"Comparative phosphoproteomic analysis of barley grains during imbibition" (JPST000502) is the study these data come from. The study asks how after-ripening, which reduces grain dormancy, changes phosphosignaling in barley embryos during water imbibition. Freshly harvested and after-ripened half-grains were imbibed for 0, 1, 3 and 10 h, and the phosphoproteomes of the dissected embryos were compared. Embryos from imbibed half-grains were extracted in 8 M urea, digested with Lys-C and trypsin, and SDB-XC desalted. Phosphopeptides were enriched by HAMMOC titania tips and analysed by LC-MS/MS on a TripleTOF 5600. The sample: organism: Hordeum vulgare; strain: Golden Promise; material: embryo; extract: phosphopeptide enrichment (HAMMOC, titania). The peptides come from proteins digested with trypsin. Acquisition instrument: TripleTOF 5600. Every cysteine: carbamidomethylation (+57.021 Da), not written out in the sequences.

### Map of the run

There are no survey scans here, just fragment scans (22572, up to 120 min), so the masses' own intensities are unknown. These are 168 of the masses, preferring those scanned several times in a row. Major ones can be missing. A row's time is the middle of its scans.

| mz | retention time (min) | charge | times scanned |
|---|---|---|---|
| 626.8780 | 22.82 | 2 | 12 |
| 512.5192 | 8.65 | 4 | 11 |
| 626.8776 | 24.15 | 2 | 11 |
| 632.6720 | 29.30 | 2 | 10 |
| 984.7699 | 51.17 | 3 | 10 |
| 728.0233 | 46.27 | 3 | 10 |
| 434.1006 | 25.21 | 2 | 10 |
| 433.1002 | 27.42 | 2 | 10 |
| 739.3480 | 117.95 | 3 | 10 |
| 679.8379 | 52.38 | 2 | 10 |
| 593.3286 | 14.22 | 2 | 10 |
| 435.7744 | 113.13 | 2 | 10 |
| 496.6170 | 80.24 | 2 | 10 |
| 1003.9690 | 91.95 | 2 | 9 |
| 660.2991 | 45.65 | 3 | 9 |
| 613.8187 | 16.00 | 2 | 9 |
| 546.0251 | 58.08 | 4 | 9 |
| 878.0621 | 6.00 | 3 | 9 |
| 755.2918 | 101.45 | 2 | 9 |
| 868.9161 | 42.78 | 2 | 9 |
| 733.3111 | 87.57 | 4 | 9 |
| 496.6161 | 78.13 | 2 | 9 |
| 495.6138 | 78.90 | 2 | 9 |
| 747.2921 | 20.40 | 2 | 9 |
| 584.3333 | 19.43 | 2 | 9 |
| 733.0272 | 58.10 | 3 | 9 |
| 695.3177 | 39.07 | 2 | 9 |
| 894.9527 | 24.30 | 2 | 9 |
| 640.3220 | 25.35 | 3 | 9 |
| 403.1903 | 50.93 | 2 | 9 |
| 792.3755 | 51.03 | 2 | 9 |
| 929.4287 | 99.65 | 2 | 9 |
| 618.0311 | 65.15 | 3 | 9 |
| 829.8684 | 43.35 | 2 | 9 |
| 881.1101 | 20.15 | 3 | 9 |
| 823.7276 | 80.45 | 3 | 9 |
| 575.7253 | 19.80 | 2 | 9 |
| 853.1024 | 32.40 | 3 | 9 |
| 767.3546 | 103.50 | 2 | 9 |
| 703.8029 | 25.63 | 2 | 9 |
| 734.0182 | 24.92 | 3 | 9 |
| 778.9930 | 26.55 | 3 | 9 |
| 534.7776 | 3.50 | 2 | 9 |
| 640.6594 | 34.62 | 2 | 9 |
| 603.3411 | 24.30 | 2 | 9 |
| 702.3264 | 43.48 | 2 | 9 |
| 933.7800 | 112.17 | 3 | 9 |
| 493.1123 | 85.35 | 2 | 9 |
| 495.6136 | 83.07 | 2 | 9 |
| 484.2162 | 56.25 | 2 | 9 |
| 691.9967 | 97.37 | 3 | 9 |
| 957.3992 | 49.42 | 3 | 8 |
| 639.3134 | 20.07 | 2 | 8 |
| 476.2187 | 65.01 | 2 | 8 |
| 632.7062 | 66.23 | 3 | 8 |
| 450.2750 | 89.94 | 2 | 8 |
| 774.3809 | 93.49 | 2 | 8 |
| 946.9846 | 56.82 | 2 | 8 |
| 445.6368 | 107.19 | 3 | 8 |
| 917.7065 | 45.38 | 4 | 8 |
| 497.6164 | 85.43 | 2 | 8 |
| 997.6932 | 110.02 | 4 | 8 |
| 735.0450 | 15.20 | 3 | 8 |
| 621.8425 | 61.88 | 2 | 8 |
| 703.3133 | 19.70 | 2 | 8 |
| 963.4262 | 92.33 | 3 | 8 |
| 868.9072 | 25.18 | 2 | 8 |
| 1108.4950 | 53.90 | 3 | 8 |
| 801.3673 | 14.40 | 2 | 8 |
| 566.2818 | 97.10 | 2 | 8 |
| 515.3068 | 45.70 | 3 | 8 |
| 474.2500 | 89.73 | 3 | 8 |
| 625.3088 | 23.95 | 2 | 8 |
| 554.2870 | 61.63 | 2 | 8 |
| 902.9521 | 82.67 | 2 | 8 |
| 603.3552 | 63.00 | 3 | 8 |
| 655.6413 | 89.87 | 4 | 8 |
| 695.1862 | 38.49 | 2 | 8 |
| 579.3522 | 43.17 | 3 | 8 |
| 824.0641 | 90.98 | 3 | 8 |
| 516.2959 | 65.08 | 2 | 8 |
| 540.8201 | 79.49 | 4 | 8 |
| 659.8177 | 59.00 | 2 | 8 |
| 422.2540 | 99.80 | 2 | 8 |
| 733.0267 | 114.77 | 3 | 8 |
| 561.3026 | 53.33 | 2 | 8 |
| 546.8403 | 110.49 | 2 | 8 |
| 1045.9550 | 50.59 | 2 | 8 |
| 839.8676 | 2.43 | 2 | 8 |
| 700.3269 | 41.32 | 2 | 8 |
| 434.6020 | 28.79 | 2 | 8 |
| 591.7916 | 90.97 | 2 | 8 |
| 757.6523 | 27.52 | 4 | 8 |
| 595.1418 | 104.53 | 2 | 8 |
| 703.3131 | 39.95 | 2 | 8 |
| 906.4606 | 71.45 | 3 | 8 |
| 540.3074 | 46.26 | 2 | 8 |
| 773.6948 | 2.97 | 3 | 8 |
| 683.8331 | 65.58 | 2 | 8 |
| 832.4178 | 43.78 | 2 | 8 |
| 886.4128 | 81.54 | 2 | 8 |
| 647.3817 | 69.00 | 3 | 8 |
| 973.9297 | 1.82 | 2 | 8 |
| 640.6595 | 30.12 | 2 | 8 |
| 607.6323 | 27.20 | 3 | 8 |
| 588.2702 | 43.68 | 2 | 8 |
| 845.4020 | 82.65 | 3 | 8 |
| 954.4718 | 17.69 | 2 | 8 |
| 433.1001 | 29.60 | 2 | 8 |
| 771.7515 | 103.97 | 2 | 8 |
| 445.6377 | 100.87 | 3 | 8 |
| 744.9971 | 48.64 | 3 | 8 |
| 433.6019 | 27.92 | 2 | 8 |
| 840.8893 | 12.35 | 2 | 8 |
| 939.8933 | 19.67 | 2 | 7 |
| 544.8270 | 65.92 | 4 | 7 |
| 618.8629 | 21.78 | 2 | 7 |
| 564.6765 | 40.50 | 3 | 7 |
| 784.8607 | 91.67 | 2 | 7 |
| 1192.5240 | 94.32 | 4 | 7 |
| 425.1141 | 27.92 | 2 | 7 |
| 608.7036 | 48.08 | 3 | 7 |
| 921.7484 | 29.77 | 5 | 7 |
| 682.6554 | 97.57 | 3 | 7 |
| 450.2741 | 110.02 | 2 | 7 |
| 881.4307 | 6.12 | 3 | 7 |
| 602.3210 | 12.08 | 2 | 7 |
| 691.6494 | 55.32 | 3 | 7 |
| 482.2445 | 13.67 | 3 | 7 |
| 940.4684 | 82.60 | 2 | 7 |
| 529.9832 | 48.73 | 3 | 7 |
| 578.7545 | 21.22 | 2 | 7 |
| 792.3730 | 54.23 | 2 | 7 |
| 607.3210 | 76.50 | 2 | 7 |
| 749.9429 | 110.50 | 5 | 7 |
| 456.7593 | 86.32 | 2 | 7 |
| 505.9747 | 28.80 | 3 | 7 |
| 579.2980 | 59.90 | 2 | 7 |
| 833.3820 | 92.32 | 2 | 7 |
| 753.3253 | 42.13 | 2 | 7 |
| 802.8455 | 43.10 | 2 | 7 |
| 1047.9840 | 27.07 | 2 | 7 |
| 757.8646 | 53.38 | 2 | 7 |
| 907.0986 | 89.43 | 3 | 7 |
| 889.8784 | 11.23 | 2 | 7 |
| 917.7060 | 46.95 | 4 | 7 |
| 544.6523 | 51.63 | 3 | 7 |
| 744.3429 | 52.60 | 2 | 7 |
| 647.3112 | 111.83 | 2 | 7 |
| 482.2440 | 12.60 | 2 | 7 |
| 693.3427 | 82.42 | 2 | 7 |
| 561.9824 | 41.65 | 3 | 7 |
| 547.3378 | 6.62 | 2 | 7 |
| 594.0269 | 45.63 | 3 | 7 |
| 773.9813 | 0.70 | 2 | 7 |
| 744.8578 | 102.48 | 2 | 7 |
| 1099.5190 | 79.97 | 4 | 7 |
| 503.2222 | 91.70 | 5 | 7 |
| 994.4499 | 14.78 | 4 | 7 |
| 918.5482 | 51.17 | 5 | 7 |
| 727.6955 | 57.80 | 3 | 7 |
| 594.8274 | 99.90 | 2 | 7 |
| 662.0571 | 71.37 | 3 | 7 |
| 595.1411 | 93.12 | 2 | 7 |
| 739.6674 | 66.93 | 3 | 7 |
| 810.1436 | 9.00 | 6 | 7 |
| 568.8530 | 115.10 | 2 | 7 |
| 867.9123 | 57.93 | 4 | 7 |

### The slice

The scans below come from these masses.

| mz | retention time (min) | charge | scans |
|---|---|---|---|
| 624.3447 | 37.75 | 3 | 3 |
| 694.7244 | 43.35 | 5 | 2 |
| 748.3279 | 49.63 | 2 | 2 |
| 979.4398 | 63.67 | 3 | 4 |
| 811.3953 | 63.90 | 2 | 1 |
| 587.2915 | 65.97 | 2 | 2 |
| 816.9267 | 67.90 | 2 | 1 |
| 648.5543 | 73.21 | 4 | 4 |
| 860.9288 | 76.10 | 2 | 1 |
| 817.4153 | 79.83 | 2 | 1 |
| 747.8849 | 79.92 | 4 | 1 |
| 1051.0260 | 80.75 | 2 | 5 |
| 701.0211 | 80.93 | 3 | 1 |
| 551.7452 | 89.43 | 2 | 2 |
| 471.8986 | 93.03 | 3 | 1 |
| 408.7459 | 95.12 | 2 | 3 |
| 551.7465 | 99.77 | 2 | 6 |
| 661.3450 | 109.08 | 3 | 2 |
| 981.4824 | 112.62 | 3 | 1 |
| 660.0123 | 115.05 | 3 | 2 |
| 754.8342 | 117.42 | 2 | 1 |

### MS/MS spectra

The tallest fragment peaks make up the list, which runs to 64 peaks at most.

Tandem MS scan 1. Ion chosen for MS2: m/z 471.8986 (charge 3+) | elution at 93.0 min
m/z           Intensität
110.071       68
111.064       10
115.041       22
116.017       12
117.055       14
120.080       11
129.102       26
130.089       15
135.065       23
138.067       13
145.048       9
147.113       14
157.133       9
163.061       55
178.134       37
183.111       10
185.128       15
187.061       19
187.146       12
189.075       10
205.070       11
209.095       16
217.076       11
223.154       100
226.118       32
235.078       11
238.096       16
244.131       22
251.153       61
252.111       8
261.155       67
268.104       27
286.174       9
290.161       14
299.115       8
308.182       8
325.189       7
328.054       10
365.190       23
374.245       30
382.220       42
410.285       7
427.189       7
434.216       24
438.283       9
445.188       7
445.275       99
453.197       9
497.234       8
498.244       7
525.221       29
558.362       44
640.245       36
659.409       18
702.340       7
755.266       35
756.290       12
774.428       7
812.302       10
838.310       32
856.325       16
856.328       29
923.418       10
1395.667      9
Best hit: HIGGCDDTLALNK [50%] / HIGGCDDTIALNK [50%]
Matched peaks under the best match: 147.113 y1, 261.155 y2, 374.245 y3, 445.275 y4, 558.362 y5, 659.409 y6, 774.428 y7, 251.153 b2, 365.190 b4, 525.221 b5, 640.245 b6, 755.266 b7, 856.325 b8, 129.102 y1-H2O, 244.131 y2-NH3, 290.161 b3-H2O, 838.310 b8-H2O, 223.154 a2, 157.133 int LA-CO, 185.128 int LA, 286.174 int TLA, 110.071 imm(H)

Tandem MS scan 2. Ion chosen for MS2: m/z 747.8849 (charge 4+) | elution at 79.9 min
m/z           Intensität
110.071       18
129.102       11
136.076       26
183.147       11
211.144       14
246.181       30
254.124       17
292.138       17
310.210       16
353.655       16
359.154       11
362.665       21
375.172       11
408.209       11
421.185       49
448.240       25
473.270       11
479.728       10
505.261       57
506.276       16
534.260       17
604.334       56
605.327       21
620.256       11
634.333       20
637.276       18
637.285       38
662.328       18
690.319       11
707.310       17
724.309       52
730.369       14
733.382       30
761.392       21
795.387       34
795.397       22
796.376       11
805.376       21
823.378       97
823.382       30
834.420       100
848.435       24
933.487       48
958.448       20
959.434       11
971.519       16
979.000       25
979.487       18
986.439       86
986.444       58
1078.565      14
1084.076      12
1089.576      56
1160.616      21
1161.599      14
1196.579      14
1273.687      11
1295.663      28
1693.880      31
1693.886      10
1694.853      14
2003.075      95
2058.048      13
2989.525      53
Best hit: NRHNDSVYPLVPGHEIAGVVTEVGSDVK [99%]
Matched peaks: 246.181 y2, 448.240 y4, 505.261 y5, 604.334 y6, 733.382 y7, 834.420 y8, 933.487 y9, 1089.576 y11, 1160.616 y12, 1273.687 y13, 1693.880 y17, 2003.075 y20, 408.209 b3, 637.276 b5, 724.309 b6, 362.665 b6++, 823.382 b7, 986.444 b8, 1196.579 b10, 1295.663 b11, 979.000 b18++, 129.102 y1-H2O, 761.392 y15-H2O++, 254.124 b2-NH3, 620.256 b5-NH3, 353.655 b6-H2O++, 805.376 b7-H2O, 795.387 a7, 958.448 a8, 211.144 int PL, 292.138 int PGH, 359.154 int VGSD, 421.185 int PGHE, 110.071 imm(H), 136.076 imm(Y)

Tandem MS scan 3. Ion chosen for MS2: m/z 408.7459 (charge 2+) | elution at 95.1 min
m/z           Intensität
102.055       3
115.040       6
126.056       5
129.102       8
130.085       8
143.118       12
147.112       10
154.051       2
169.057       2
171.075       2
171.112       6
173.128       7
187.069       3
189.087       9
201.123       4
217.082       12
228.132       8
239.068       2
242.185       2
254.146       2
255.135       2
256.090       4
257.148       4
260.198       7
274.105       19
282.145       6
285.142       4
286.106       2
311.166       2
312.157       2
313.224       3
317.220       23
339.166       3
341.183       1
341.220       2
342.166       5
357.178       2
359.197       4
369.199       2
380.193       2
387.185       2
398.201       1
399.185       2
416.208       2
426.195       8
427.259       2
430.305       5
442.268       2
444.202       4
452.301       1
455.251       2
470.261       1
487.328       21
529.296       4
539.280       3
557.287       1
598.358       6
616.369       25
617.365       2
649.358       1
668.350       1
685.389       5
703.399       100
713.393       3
Best hit: ISEGLGLK [99%]
Matched peaks: 147.112 y1, 260.198 y2, 317.220 y3, 430.305 y4, 487.328 y5, 616.369 y6, 703.399 y7, 201.123 b2, 387.185 b4, 557.287 b6, 129.102 y1-H2O, 130.085 y1-NH3, 242.185 y2-H2O, 598.358 y6-H2O, 685.389 y7-H2O, 312.157 b3-H2O, 539.280 b6-H2O, 173.128 a2, 529.296 a6, 143.118 int GL-CO, 171.112 int GL, 189.087 int SE-CO, 217.082 int SE, 274.105 int SEG, 341.220 int GLGL, 357.178 int EGLG, 102.055 imm(E)

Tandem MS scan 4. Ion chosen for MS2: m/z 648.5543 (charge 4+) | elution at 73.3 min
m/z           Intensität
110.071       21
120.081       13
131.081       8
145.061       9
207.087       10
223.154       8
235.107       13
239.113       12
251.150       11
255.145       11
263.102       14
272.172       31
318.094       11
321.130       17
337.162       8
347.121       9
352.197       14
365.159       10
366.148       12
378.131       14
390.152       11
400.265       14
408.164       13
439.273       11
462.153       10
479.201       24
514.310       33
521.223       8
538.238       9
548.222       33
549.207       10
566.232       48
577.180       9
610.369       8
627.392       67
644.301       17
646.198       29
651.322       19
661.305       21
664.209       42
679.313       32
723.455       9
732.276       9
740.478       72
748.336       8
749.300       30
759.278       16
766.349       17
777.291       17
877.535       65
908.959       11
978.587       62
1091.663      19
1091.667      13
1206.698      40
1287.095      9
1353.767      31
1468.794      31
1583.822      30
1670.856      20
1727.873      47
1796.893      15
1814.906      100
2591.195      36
Best hit: SAS[Phospho]HNSLSGSDDFDLTHLLNKPR [60%] / S[Phospho]ASHNSLSGSDDFDLTHLLNKPR [40%]
Matched peaks under the best match: 272.172 y2, 400.265 y3, 514.310 y4, 627.392 y5, 740.478 y6, 877.535 y7, 439.273 y7++, 978.587 y8, 1091.667 y9, 1206.698 y10, 1353.767 y11, 1468.794 y12, 1583.822 y13, 1670.856 y14, 1727.873 y15, 1814.906 y16, 577.180 b5, 664.209 b6, 777.291 b7, 255.145 y2-NH3, 610.369 y5-NH3, 723.455 y6-NH3, 1796.893 y16-H2O, 365.159 b4-H3PO4, 479.201 b5-H3PO4, 566.232 b6-H3PO4, 646.198 b6-H2O, 679.313 b7-H3PO4, 759.278 b7-H2O, 766.349 b8-H3PO4, 131.081 a2, 749.300 a7, 644.301 precursor-NH3++++, 2591.195 precursor, 145.061 int SG, 223.154 int HL-CO, 235.107 int DF-CO, 239.113 int TH, 251.150 int HL, 263.102 int DF, 318.094 int SDD, 347.121 int SGSD, 352.197 int LTH, 378.131 int DDF, 110.071 imm(H), 120.081 imm(F)

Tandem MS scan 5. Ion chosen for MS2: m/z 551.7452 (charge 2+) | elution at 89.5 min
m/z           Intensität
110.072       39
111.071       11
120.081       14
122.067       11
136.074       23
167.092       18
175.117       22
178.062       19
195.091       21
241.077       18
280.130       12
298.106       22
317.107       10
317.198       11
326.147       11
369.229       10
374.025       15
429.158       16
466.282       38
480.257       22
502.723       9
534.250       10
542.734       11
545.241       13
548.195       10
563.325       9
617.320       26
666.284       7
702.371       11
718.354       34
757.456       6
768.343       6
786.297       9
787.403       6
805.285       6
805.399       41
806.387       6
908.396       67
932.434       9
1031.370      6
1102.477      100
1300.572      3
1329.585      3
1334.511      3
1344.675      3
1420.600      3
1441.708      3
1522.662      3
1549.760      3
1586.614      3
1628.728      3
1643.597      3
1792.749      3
Best hit: HCSTHYAAR [99%]
Matched peaks: 175.117 y1, 317.198 y3, 480.257 y4, 617.320 y5, 718.354 y6, 805.399 y7, 786.297 b6, 542.734 precursor-H2O++, 326.147 int STH, 110.072 imm(H), 136.074 imm(Y)

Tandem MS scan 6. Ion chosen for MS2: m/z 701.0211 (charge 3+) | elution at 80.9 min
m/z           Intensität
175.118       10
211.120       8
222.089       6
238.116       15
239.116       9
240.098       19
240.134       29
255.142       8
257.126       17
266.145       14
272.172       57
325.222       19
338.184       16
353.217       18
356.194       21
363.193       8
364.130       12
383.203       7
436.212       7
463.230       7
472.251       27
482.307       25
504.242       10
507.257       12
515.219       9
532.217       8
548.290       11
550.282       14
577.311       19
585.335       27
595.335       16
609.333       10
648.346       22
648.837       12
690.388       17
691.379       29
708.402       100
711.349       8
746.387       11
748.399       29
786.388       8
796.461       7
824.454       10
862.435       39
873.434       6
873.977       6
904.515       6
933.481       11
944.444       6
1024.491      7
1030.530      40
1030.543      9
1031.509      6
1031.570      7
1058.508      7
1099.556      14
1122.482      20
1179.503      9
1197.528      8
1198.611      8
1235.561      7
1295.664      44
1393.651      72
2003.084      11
Best hit: QQVPAAIPVS[Phospho]PANYIAEPR [99%]
Matched peaks: 175.118 y1, 272.172 y2, 472.251 y4, 585.335 y5, 748.399 y6, 862.435 y7, 933.481 y8, 1030.530 y9, 1197.528 y10, 1393.651 y12, 873.434 y16++, 257.126 b2, 356.194 b3, 708.402 b7, 255.142 y2-NH3, 383.203 y3-H2O, 1099.556 y10-H3PO4, 550.282 y10-H3PO4++, 1198.611 y11-H3PO4, 1295.664 y12-H3PO4, 648.346 y12-H3PO4++, 873.977 y17-H3PO4++, 239.116 b2-H2O, 240.098 b2-NH3, 338.184 b3-H2O, 507.257 b5-NH3, 577.311 b6-H2O, 690.388 b7-H2O, 691.379 b7-NH3, 240.134 int PAA, 353.217 int PAAI, 532.217 int PVS[Phospho]PA

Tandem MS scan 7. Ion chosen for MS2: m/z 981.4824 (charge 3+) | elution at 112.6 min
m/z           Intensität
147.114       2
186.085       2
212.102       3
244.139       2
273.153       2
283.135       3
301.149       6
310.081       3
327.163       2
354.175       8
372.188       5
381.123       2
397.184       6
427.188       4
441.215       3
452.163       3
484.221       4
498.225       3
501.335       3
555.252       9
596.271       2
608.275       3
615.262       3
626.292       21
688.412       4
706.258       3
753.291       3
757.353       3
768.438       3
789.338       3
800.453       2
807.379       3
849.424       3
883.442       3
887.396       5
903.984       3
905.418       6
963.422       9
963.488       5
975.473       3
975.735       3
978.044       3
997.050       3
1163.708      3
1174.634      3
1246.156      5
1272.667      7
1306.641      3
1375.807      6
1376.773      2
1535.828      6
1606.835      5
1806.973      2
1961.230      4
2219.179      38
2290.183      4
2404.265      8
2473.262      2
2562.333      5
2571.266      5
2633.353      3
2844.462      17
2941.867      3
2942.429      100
Best hit: S[Phospho]AAAASGGAPESVTVACPDHLIIADLAVAK [98%]
Matched peaks: 147.114 y1, 501.335 y5, 1163.708 y11, 1375.807 y13, 688.412 y13++, 1535.828 y14, 1606.835 y15, 1806.973 y17, 903.984 y17++, 997.050 y19++, 2219.179 y21, 2290.183 y22, 2404.265 y24, 1246.156 y25++, 2562.333 y26, 2633.353 y27, 310.081 b3, 381.123 b4, 452.163 b5, 2473.262 y25-H2O, 1272.667 y26-H2O++, 212.102 b3-H3PO4, 283.135 b4-H3PO4, 354.175 b5-H3PO4, 441.215 b6-H3PO4, 498.225 b7-H3PO4, 555.252 b8-H3PO4, 626.292 b9-H3PO4, 706.258 b9-H2O, 975.473 precursor-H2O+++, 2942.429 precursor, 301.149 int AAAS

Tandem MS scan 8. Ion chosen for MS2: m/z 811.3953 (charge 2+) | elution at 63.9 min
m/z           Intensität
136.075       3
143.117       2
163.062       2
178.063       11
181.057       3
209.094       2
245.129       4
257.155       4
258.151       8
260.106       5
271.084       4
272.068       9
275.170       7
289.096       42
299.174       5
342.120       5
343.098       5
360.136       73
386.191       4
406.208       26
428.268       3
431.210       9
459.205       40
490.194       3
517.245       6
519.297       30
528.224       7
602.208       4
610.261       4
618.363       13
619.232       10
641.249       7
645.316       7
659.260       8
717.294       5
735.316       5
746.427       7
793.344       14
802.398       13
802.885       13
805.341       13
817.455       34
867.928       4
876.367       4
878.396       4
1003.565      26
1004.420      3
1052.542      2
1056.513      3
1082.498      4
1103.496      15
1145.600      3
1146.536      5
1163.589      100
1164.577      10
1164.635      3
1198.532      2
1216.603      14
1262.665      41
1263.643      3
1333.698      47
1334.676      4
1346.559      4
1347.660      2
Best hit: CQAVCSVAQVIMQK [99%]
Matched peaks: 275.170 y2, 406.208 y3, 519.297 y4, 618.363 y5, 746.427 y6, 817.455 y7, 1003.565 y9, 1163.589 y10, 1262.665 y11, 1333.698 y12, 289.096 b2, 360.136 b3, 459.205 b4, 619.232 b5, 805.341 b7, 876.367 b8, 1004.420 b9, 1103.496 b10, 1216.603 b11, 1145.600 y10-H2O, 271.084 b2-H2O, 272.068 b2-NH3, 342.120 b3-H2O, 602.208 b5-NH3, 431.210 a4, 802.398 precursor-H2O++, 802.885 precursor-NH3++, 260.106 int VC

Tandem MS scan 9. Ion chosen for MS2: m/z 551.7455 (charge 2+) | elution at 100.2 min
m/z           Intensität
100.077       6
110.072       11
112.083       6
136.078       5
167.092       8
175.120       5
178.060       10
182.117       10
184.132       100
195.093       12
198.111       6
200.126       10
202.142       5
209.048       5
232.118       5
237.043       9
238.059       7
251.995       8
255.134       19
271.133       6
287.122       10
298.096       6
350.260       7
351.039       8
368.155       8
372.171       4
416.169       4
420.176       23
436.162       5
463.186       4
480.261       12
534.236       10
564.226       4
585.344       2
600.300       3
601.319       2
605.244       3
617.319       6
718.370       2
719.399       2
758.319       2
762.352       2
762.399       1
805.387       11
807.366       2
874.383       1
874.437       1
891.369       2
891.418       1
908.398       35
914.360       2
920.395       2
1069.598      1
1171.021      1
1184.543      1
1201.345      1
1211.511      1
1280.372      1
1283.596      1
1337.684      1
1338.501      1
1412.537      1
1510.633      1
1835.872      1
Same precursor as scan 5, but 11 min later. Shared peaks include scan 5's y1, y4, y5, y6 and y7.
Best hit: HCSTHYAAR [75%]
Matched peaks: 175.120 y1, 480.261 y4, 617.319 y5, 718.370 y6, 805.387 y7, 298.096 b2, 232.118 y4-NH3++, 600.300 y5-NH3, 420.176 b7-H2O++, 110.072 imm(H), 136.078 imm(Y)

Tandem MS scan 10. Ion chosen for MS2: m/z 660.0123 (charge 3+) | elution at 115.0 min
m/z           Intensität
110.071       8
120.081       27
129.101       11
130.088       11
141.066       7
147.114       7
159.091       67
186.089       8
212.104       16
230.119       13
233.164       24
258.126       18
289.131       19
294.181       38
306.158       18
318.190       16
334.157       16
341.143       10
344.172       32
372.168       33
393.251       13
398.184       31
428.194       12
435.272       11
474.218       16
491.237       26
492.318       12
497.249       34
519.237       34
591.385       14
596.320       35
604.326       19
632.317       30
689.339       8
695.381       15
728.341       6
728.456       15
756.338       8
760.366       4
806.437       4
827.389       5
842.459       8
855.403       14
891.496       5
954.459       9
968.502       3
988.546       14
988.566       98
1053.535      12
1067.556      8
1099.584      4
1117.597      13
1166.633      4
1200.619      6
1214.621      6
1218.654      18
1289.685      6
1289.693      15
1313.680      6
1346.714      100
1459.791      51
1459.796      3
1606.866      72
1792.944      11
Best hit: GGAWFLGATEPYHVVVFK [99%]
Matched peaks: 147.114 y1, 294.181 y2, 393.251 y3, 492.318 y4, 591.385 y5, 728.456 y6, 891.496 y7, 988.566 y8, 1117.597 y9, 1218.654 y10, 1289.685 y11, 1346.714 y12, 1459.796 y13, 1606.866 y14, 1792.944 y15, 186.089 b3, 372.168 b4, 519.237 b5, 632.317 b6, 689.339 b7, 760.366 b8, 129.101 y1-H2O, 130.088 y1-NH3, 1099.584 y9-H2O, 1200.619 y10-H2O, 344.172 a4, 491.237 a5, 604.326 a6, 258.126 int AW, 306.158 int WF-CO, 334.157 int WF, 398.184 int PYH, 435.272 int HVVV, 497.249 int PYHV, 596.320 int PYHVV, 110.071 imm(H), 120.081 imm(F), 159.091 imm(W)

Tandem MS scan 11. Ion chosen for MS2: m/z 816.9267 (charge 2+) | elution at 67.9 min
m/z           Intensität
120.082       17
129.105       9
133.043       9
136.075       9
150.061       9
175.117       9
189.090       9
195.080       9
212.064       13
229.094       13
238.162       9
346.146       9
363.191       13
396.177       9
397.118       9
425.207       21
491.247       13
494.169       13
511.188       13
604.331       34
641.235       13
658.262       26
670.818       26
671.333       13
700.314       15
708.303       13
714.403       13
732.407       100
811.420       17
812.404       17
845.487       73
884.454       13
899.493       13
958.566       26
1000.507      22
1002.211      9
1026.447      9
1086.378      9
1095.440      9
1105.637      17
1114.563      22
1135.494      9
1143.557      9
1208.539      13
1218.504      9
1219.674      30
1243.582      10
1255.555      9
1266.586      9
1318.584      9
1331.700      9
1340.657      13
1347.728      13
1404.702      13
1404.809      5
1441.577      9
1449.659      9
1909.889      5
Best hit: NNGQNFLIQLQTSR [99%]
Matched peaks: 175.117 y1, 604.331 y5, 732.407 y6, 845.487 y7, 958.566 y8, 1105.637 y9, 1219.674 y10, 1347.728 y11, 229.094 b2, 714.403 y6-H2O, 212.064 b2-NH3, 511.188 b5-NH3, 658.262 b6-NH3, 120.082 imm(F)

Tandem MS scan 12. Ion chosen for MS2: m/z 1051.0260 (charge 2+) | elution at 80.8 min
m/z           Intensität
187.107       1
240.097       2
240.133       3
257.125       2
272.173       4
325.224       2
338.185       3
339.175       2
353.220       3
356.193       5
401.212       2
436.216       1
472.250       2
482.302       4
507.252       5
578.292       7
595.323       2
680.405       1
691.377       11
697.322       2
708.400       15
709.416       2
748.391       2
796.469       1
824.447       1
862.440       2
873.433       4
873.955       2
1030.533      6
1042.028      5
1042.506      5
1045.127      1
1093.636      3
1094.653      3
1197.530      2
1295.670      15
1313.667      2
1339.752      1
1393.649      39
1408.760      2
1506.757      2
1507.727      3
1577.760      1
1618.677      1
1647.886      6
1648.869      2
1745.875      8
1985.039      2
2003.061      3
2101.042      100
The same neutral mass as scan 6, at another charge and at about the same time. The peaks in common include scan 6's y2, y4, y6, y7, y9, y10, y12 and y16++.
Best hit: QQVPAAIPVS[Phospho]PANYIAEPR [99%]
Matched peaks: 272.173 y2, 401.212 y3, 472.250 y4, 748.391 y6, 862.440 y7, 1030.533 y9, 1197.530 y10, 1393.649 y12, 697.322 y12++, 1506.757 y13, 1577.760 y14, 1745.875 y16, 873.433 y16++, 257.125 b2, 356.193 b3, 595.323 b6, 708.400 b7, 1295.670 y12-H3PO4, 1408.760 y13-H3PO4, 1647.886 y16-H3PO4, 824.447 y16-H3PO4++, 240.097 b2-NH3, 338.185 b3-H2O, 436.216 b4-NH3, 507.252 b5-NH3, 578.292 b6-NH3, 691.377 b7-NH3, 680.405 a7, 1042.028 precursor-H2O++, 1042.506 precursor-NH3++, 2101.042 precursor, 240.133 int PAA, 353.220 int PAAI

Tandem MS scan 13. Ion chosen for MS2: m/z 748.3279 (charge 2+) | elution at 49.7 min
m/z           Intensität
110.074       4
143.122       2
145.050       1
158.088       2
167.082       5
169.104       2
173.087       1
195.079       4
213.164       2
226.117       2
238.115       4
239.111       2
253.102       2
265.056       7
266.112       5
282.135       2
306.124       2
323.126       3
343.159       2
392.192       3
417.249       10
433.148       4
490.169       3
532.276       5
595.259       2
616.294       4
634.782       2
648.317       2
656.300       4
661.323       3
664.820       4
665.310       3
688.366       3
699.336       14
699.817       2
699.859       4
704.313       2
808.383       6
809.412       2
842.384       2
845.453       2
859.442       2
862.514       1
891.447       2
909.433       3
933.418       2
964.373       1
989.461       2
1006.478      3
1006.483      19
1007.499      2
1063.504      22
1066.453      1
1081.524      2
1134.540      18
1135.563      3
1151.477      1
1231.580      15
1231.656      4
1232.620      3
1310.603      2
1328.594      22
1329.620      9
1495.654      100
Best hit: PS[Phospho]PAGPTFEDLER [99%]
Matched peaks: 417.249 y3, 532.276 y4, 661.323 y5, 808.383 y6, 909.433 y7, 1006.483 y8, 1063.504 y9, 1134.540 y10, 1231.580 y11, 616.294 y11++, 265.056 b2, 433.148 b4, 490.169 b5, 964.373 b9, 989.461 y8-NH3, 167.082 b2-H3PO4, 392.192 b5-H3PO4, 699.336 precursor-H3PO4++, 1495.654 precursor, 226.117 int PAG

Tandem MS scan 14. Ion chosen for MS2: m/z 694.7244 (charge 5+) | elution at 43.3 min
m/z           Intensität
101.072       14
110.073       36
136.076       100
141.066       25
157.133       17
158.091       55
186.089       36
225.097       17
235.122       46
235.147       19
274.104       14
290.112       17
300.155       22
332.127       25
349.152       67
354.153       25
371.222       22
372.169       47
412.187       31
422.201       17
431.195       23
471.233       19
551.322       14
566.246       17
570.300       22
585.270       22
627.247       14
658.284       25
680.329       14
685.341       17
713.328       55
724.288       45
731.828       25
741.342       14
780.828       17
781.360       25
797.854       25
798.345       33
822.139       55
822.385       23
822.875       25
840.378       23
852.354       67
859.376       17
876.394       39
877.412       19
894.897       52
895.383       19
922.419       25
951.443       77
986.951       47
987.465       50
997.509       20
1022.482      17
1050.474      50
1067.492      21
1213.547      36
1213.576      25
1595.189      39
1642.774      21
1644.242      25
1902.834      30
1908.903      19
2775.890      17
Best hit: NAYVVPHSESADQVALDIEYHHNM[Oxidation]YASHQK [90%]
Matched peaks: 570.300 y5, 566.246 y9++, 780.828 y12++, 894.897 y14++, 951.443 y15++, 986.951 y16++, 1642.774 y28++, 186.089 b2, 349.152 b3, 1908.903 y16-CH4SO, 332.127 b3-NH3, 431.195 b4-NH3, 1067.492 b10-NH3, 158.091 a2, 274.104 int SAD, 300.155 int ALD, 101.072 imm(Q), 110.073 imm(H), 136.076 imm(Y)

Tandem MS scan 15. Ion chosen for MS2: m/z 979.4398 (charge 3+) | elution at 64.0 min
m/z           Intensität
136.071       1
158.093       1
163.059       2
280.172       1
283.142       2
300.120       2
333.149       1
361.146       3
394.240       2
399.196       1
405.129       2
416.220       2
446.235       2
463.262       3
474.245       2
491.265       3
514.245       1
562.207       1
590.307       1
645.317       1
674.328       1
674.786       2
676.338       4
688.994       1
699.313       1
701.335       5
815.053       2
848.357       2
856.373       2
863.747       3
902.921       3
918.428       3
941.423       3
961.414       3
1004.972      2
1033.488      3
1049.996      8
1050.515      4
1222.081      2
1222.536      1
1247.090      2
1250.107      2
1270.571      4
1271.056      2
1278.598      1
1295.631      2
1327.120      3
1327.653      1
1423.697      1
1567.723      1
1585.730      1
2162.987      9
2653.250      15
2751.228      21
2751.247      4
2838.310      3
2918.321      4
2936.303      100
Best hit: NAPGGPLS[Phospho]PGGFSVNRPGTGGMM[Oxidation]PGMPGSR [45%] / NAPGGPLS[Phospho]PGGFSVNRPGTGGM[Oxidation]MPGMPGSR [35%] / NAPGGPLS[Phospho]PGGFSVNRP[Oxidation]GTGGMMPGMPGSR [10%]
Matched peaks under the best match: 416.220 y4, 701.335 y7, 674.786 y14++, 902.921 y18++, 1004.972 y20++, 1033.488 y21++, 2162.987 y22, 1270.571 y25++, 2751.228 y28, 941.423 y29+++, 283.142 b3, 399.196 y4-NH3, 961.414 y9-H2O, 1250.107 y26-H3PO4++, 1278.598 y27-H3PO4++, 2653.250 y28-H3PO4, 1327.120 y28-H3PO4++, 676.338 b8-H3PO4, 158.093 a2, 2936.303 precursor

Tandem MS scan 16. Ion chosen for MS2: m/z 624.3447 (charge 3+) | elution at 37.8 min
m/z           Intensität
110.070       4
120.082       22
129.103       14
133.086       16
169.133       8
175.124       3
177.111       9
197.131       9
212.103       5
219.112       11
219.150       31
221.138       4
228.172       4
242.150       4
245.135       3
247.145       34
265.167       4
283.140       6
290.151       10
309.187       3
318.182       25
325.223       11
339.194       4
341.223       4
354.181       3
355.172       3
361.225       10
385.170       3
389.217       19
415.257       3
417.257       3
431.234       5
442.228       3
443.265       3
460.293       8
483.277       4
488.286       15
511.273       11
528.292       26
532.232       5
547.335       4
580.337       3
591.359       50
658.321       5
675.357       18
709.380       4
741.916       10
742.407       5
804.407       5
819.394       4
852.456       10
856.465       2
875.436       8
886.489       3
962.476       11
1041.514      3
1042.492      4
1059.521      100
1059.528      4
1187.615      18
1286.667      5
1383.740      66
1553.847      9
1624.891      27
Best hit: VFAAVPVKPSAEFPNAAR [99%]
Matched peaks: 431.234 y4, 528.292 y5, 675.357 y6, 804.407 y7, 875.436 y8, 962.476 y9, 1059.521 y10, 1187.615 y11, 1286.667 y12, 1383.740 y13, 741.916 y14++, 1553.847 y15, 1624.891 y16, 886.489 y17++, 247.145 b2, 318.182 b3, 389.217 b4, 488.286 b5, 658.321 y6-NH3, 1041.514 y10-H2O, 1042.492 y10-NH3, 219.150 a2, 361.225 a4, 460.293 a5, 212.103 int PN, 219.112 int FA, 228.172 int VK, 242.150 int AAV, 283.140 int PNA, 290.151 int FAA, 325.223 int PVK, 385.170 int PSAE, 120.082 imm(F)

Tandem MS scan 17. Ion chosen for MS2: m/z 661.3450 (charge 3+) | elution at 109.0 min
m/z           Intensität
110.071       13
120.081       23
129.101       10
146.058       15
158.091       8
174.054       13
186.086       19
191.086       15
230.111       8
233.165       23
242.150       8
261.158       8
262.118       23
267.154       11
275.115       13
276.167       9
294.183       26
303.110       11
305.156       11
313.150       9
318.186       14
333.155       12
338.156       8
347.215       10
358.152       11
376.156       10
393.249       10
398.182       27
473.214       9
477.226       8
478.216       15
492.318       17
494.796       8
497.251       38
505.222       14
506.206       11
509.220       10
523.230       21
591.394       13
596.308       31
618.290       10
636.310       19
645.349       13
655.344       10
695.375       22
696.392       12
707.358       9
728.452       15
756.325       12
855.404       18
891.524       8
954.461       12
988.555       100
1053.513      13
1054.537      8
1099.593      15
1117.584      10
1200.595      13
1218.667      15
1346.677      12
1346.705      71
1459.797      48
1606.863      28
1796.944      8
Against scan 10, the neutral mass is about 4.00 Da heavier. Recurring here: that scan's y5, y6, y8, y9, y10, y12, y13 and y14. Moved by the same mass: that scan's b4 to 376.156, b5 to 523.230, b6 to 636.310, y15 to 1796.944.
Best hit: GGAW[Trp->Kynurenin]FLGATEPYHVVVFK [90%]
Matched peaks: 294.183 y2, 393.249 y3, 492.318 y4, 591.394 y5, 728.452 y6, 891.524 y7, 988.555 y8, 1117.584 y9, 1218.667 y10, 645.349 y11++, 1346.705 y12, 1459.797 y13, 1606.863 y14, 1796.944 y15, 186.086 b3, 376.156 b4, 523.230 b5, 636.310 b6, 129.101 y1-H2O, 1099.593 y9-H2O, 358.152 b4-H2O, 505.222 b5-H2O, 158.091 a3, 655.344 precursor-H2O+++, 230.111 int GAT, 233.165 int FL-CO, 242.150 int LGA, 261.158 int FL, 262.118 int AW[Trp->Kynurenin], 398.182 int PYH, 497.251 int PYHV, 110.071 imm(H), 120.081 imm(F)

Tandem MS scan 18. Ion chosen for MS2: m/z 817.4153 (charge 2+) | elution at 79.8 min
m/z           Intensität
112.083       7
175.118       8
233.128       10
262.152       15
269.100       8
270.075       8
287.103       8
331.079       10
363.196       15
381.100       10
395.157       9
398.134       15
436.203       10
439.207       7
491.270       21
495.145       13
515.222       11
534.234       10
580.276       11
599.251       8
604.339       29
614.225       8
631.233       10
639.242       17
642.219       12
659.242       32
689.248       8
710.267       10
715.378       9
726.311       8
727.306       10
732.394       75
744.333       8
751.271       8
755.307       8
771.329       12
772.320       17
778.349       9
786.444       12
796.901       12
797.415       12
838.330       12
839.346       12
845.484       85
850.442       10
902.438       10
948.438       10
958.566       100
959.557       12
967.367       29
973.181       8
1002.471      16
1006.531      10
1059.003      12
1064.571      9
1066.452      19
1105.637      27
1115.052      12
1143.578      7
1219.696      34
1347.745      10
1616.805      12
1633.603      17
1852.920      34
Relative to scan 11, the neutral mass is about 0.98 Da heavier. Recurring here: scan 11's y1, y5, y6, y7, y8, y9, y10 and y11.
Best hit: NN[Deamidated]GQNFLIQLQTSR [95%]
Matched peaks: 175.118 y1, 262.152 y2, 363.196 y3, 604.339 y5, 732.394 y6, 845.484 y7, 958.566 y8, 1105.637 y9, 1219.696 y10, 1347.745 y11, 287.103 b3, 902.438 b8, 1143.578 b10, 715.378 y6-NH3, 270.075 b3-NH3, 398.134 b4-NH3, 659.242 b6-NH3, 771.329 b7-H2O, 772.320 b7-NH3

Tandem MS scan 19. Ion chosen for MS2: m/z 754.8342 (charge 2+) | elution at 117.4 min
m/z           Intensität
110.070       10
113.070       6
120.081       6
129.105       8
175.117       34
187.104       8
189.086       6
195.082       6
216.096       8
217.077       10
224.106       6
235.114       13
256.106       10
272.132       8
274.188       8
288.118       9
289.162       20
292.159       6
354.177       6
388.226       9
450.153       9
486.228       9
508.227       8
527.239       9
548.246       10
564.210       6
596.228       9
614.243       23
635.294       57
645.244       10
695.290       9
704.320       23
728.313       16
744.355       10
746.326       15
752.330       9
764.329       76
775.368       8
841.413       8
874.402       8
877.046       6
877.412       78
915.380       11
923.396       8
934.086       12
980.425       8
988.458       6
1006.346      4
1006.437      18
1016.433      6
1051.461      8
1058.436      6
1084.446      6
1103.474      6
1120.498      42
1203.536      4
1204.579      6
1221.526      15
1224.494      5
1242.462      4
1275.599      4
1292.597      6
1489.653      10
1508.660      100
Best hit: TDATNELESCVNR [99%]
Matched peaks: 175.117 y1, 289.162 y2, 388.226 y3, 635.294 y5, 764.329 y6, 877.412 y7, 1006.437 y8, 1120.498 y9, 1221.526 y10, 1292.597 y11, 704.320 y12++, 217.077 b2, 288.118 b3, 272.132 y2-NH3, 988.458 y8-H2O, 1103.474 y9-NH3, 1203.536 y10-H2O, 695.290 y12-H2O++, 614.243 b6-H2O, 728.313 b7-NH3, 189.086 a2, 746.326 precursor-NH3++, 1508.660 precursor, 216.096 int TN

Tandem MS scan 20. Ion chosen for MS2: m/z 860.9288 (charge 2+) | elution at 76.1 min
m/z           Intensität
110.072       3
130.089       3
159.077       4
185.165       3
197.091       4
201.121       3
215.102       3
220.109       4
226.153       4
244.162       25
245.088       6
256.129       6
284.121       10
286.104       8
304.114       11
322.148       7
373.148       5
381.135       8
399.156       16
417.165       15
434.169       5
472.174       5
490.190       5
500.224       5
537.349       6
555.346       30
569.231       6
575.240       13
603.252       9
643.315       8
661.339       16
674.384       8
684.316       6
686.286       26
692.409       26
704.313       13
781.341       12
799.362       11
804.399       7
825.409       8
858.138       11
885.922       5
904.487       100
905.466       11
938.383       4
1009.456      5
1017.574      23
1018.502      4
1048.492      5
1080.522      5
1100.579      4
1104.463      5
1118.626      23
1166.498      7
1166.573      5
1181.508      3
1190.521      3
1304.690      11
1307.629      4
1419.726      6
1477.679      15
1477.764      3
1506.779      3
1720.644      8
Best hit: [Acetyl]-ATSDWTLPDHPTLPK [99%]
Matched peaks: 244.162 y2, 555.346 y5, 692.409 y6, 904.487 y8, 1017.574 y9, 1118.626 y10, 1304.690 y11, 1419.726 y12, 1506.779 y13, 804.399 y14++, 215.102 b2, 417.165 b4, 603.252 b5, 1166.498 b10, 1477.679 b13, 130.089 y1-NH3, 226.153 y2-H2O, 537.349 y5-H2O, 197.091 b2-H2O, 284.121 b3-H2O, 399.156 b4-H2O, 686.286 b6-H2O, 799.362 b7-H2O, 286.104 int TSD-H2O, 304.114 int TSD, 490.190 int TSDW, 110.072 imm(H)

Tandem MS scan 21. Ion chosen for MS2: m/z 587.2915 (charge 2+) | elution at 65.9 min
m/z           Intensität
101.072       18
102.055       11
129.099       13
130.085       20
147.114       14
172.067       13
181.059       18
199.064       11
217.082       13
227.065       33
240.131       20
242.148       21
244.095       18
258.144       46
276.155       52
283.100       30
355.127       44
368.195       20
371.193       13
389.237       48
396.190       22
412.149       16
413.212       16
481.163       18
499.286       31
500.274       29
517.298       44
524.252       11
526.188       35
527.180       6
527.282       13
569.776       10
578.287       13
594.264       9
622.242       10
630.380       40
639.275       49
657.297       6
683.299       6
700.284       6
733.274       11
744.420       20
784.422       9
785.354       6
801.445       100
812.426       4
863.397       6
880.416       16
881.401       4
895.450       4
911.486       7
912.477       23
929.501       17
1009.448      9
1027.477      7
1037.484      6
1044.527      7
Best hit: EDQGNIQIEK [99%]
Matched peaks: 147.114 y1, 276.155 y2, 389.237 y3, 517.298 y4, 630.380 y5, 744.420 y6, 801.445 y7, 929.501 y8, 1044.527 y9, 785.354 b7, 1027.477 b9, 130.085 y1-NH3, 258.144 y2-H2O, 499.286 y4-H2O, 500.274 y4-NH3, 784.422 y7-NH3, 911.486 y8-H2O, 912.477 y8-NH3, 227.065 b2-H2O, 355.127 b3-H2O, 412.149 b4-H2O, 526.188 b5-H2O, 527.180 b5-NH3, 639.275 b6-H2O, 880.416 b8-H2O, 881.401 b8-NH3, 1009.448 b9-H2O, 102.055 a1, 217.082 a2, 578.287 precursor-H2O++, 242.148 int IQ, 371.193 int QIE, 413.212 int QGNI, 101.072 imm(Q)

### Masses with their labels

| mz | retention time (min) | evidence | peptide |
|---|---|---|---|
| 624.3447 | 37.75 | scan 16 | VFAAVPVKPSAEFPNAAR |
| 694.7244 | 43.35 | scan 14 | NAYVVPHSESADQVALDIEYHHNM[Oxidation]YASHQK |
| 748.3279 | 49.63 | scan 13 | PS[Phospho]PAGPTFEDLER |
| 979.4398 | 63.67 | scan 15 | NAPGGPLS[Phospho]PGGFSVNRPGTGGMM[Oxidation]PGMPGSR (site uncertain) |
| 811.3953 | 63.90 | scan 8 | CQAVCSVAQVIMQK |
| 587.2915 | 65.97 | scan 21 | EDQGNIQIEK |
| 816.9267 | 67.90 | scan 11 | NNGQNFLIQLQTSR |
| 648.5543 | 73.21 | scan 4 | SAS[Phospho]HNSLSGSDDFDLTHLLNKPR (site uncertain) |
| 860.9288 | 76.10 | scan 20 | [Acetyl]-ATSDWTLPDHPTLPK |
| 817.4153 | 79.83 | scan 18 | NN[Deamidated]GQNFLIQLQTSR |
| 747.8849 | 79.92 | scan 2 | NRHNDSVYPLVPGHEIAGVVTEVGSDVK |
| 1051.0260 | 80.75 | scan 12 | QQVPAAIPVS[Phospho]PANYIAEPR |
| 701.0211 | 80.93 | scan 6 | QQVPAAIPVS[Phospho]PANYIAEPR |
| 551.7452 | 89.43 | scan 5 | HCSTHYAAR |
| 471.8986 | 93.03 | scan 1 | HIGGCDDTLALNK (I or L uncertain) |
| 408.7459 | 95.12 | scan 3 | ISEGLGLK |
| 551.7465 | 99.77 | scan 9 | HCSTHYAAR (uncertain) |
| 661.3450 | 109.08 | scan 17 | GGAW[Trp->Kynurenin]FLGATEPYHVVVFK |
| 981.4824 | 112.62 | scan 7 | S[Phospho]AAAASGGAPESVTVACPDHLIIADLAVAK |
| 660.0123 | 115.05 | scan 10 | GGAWFLGATEPYHVVVFK |
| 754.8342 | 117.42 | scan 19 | TDATNELESCVNR |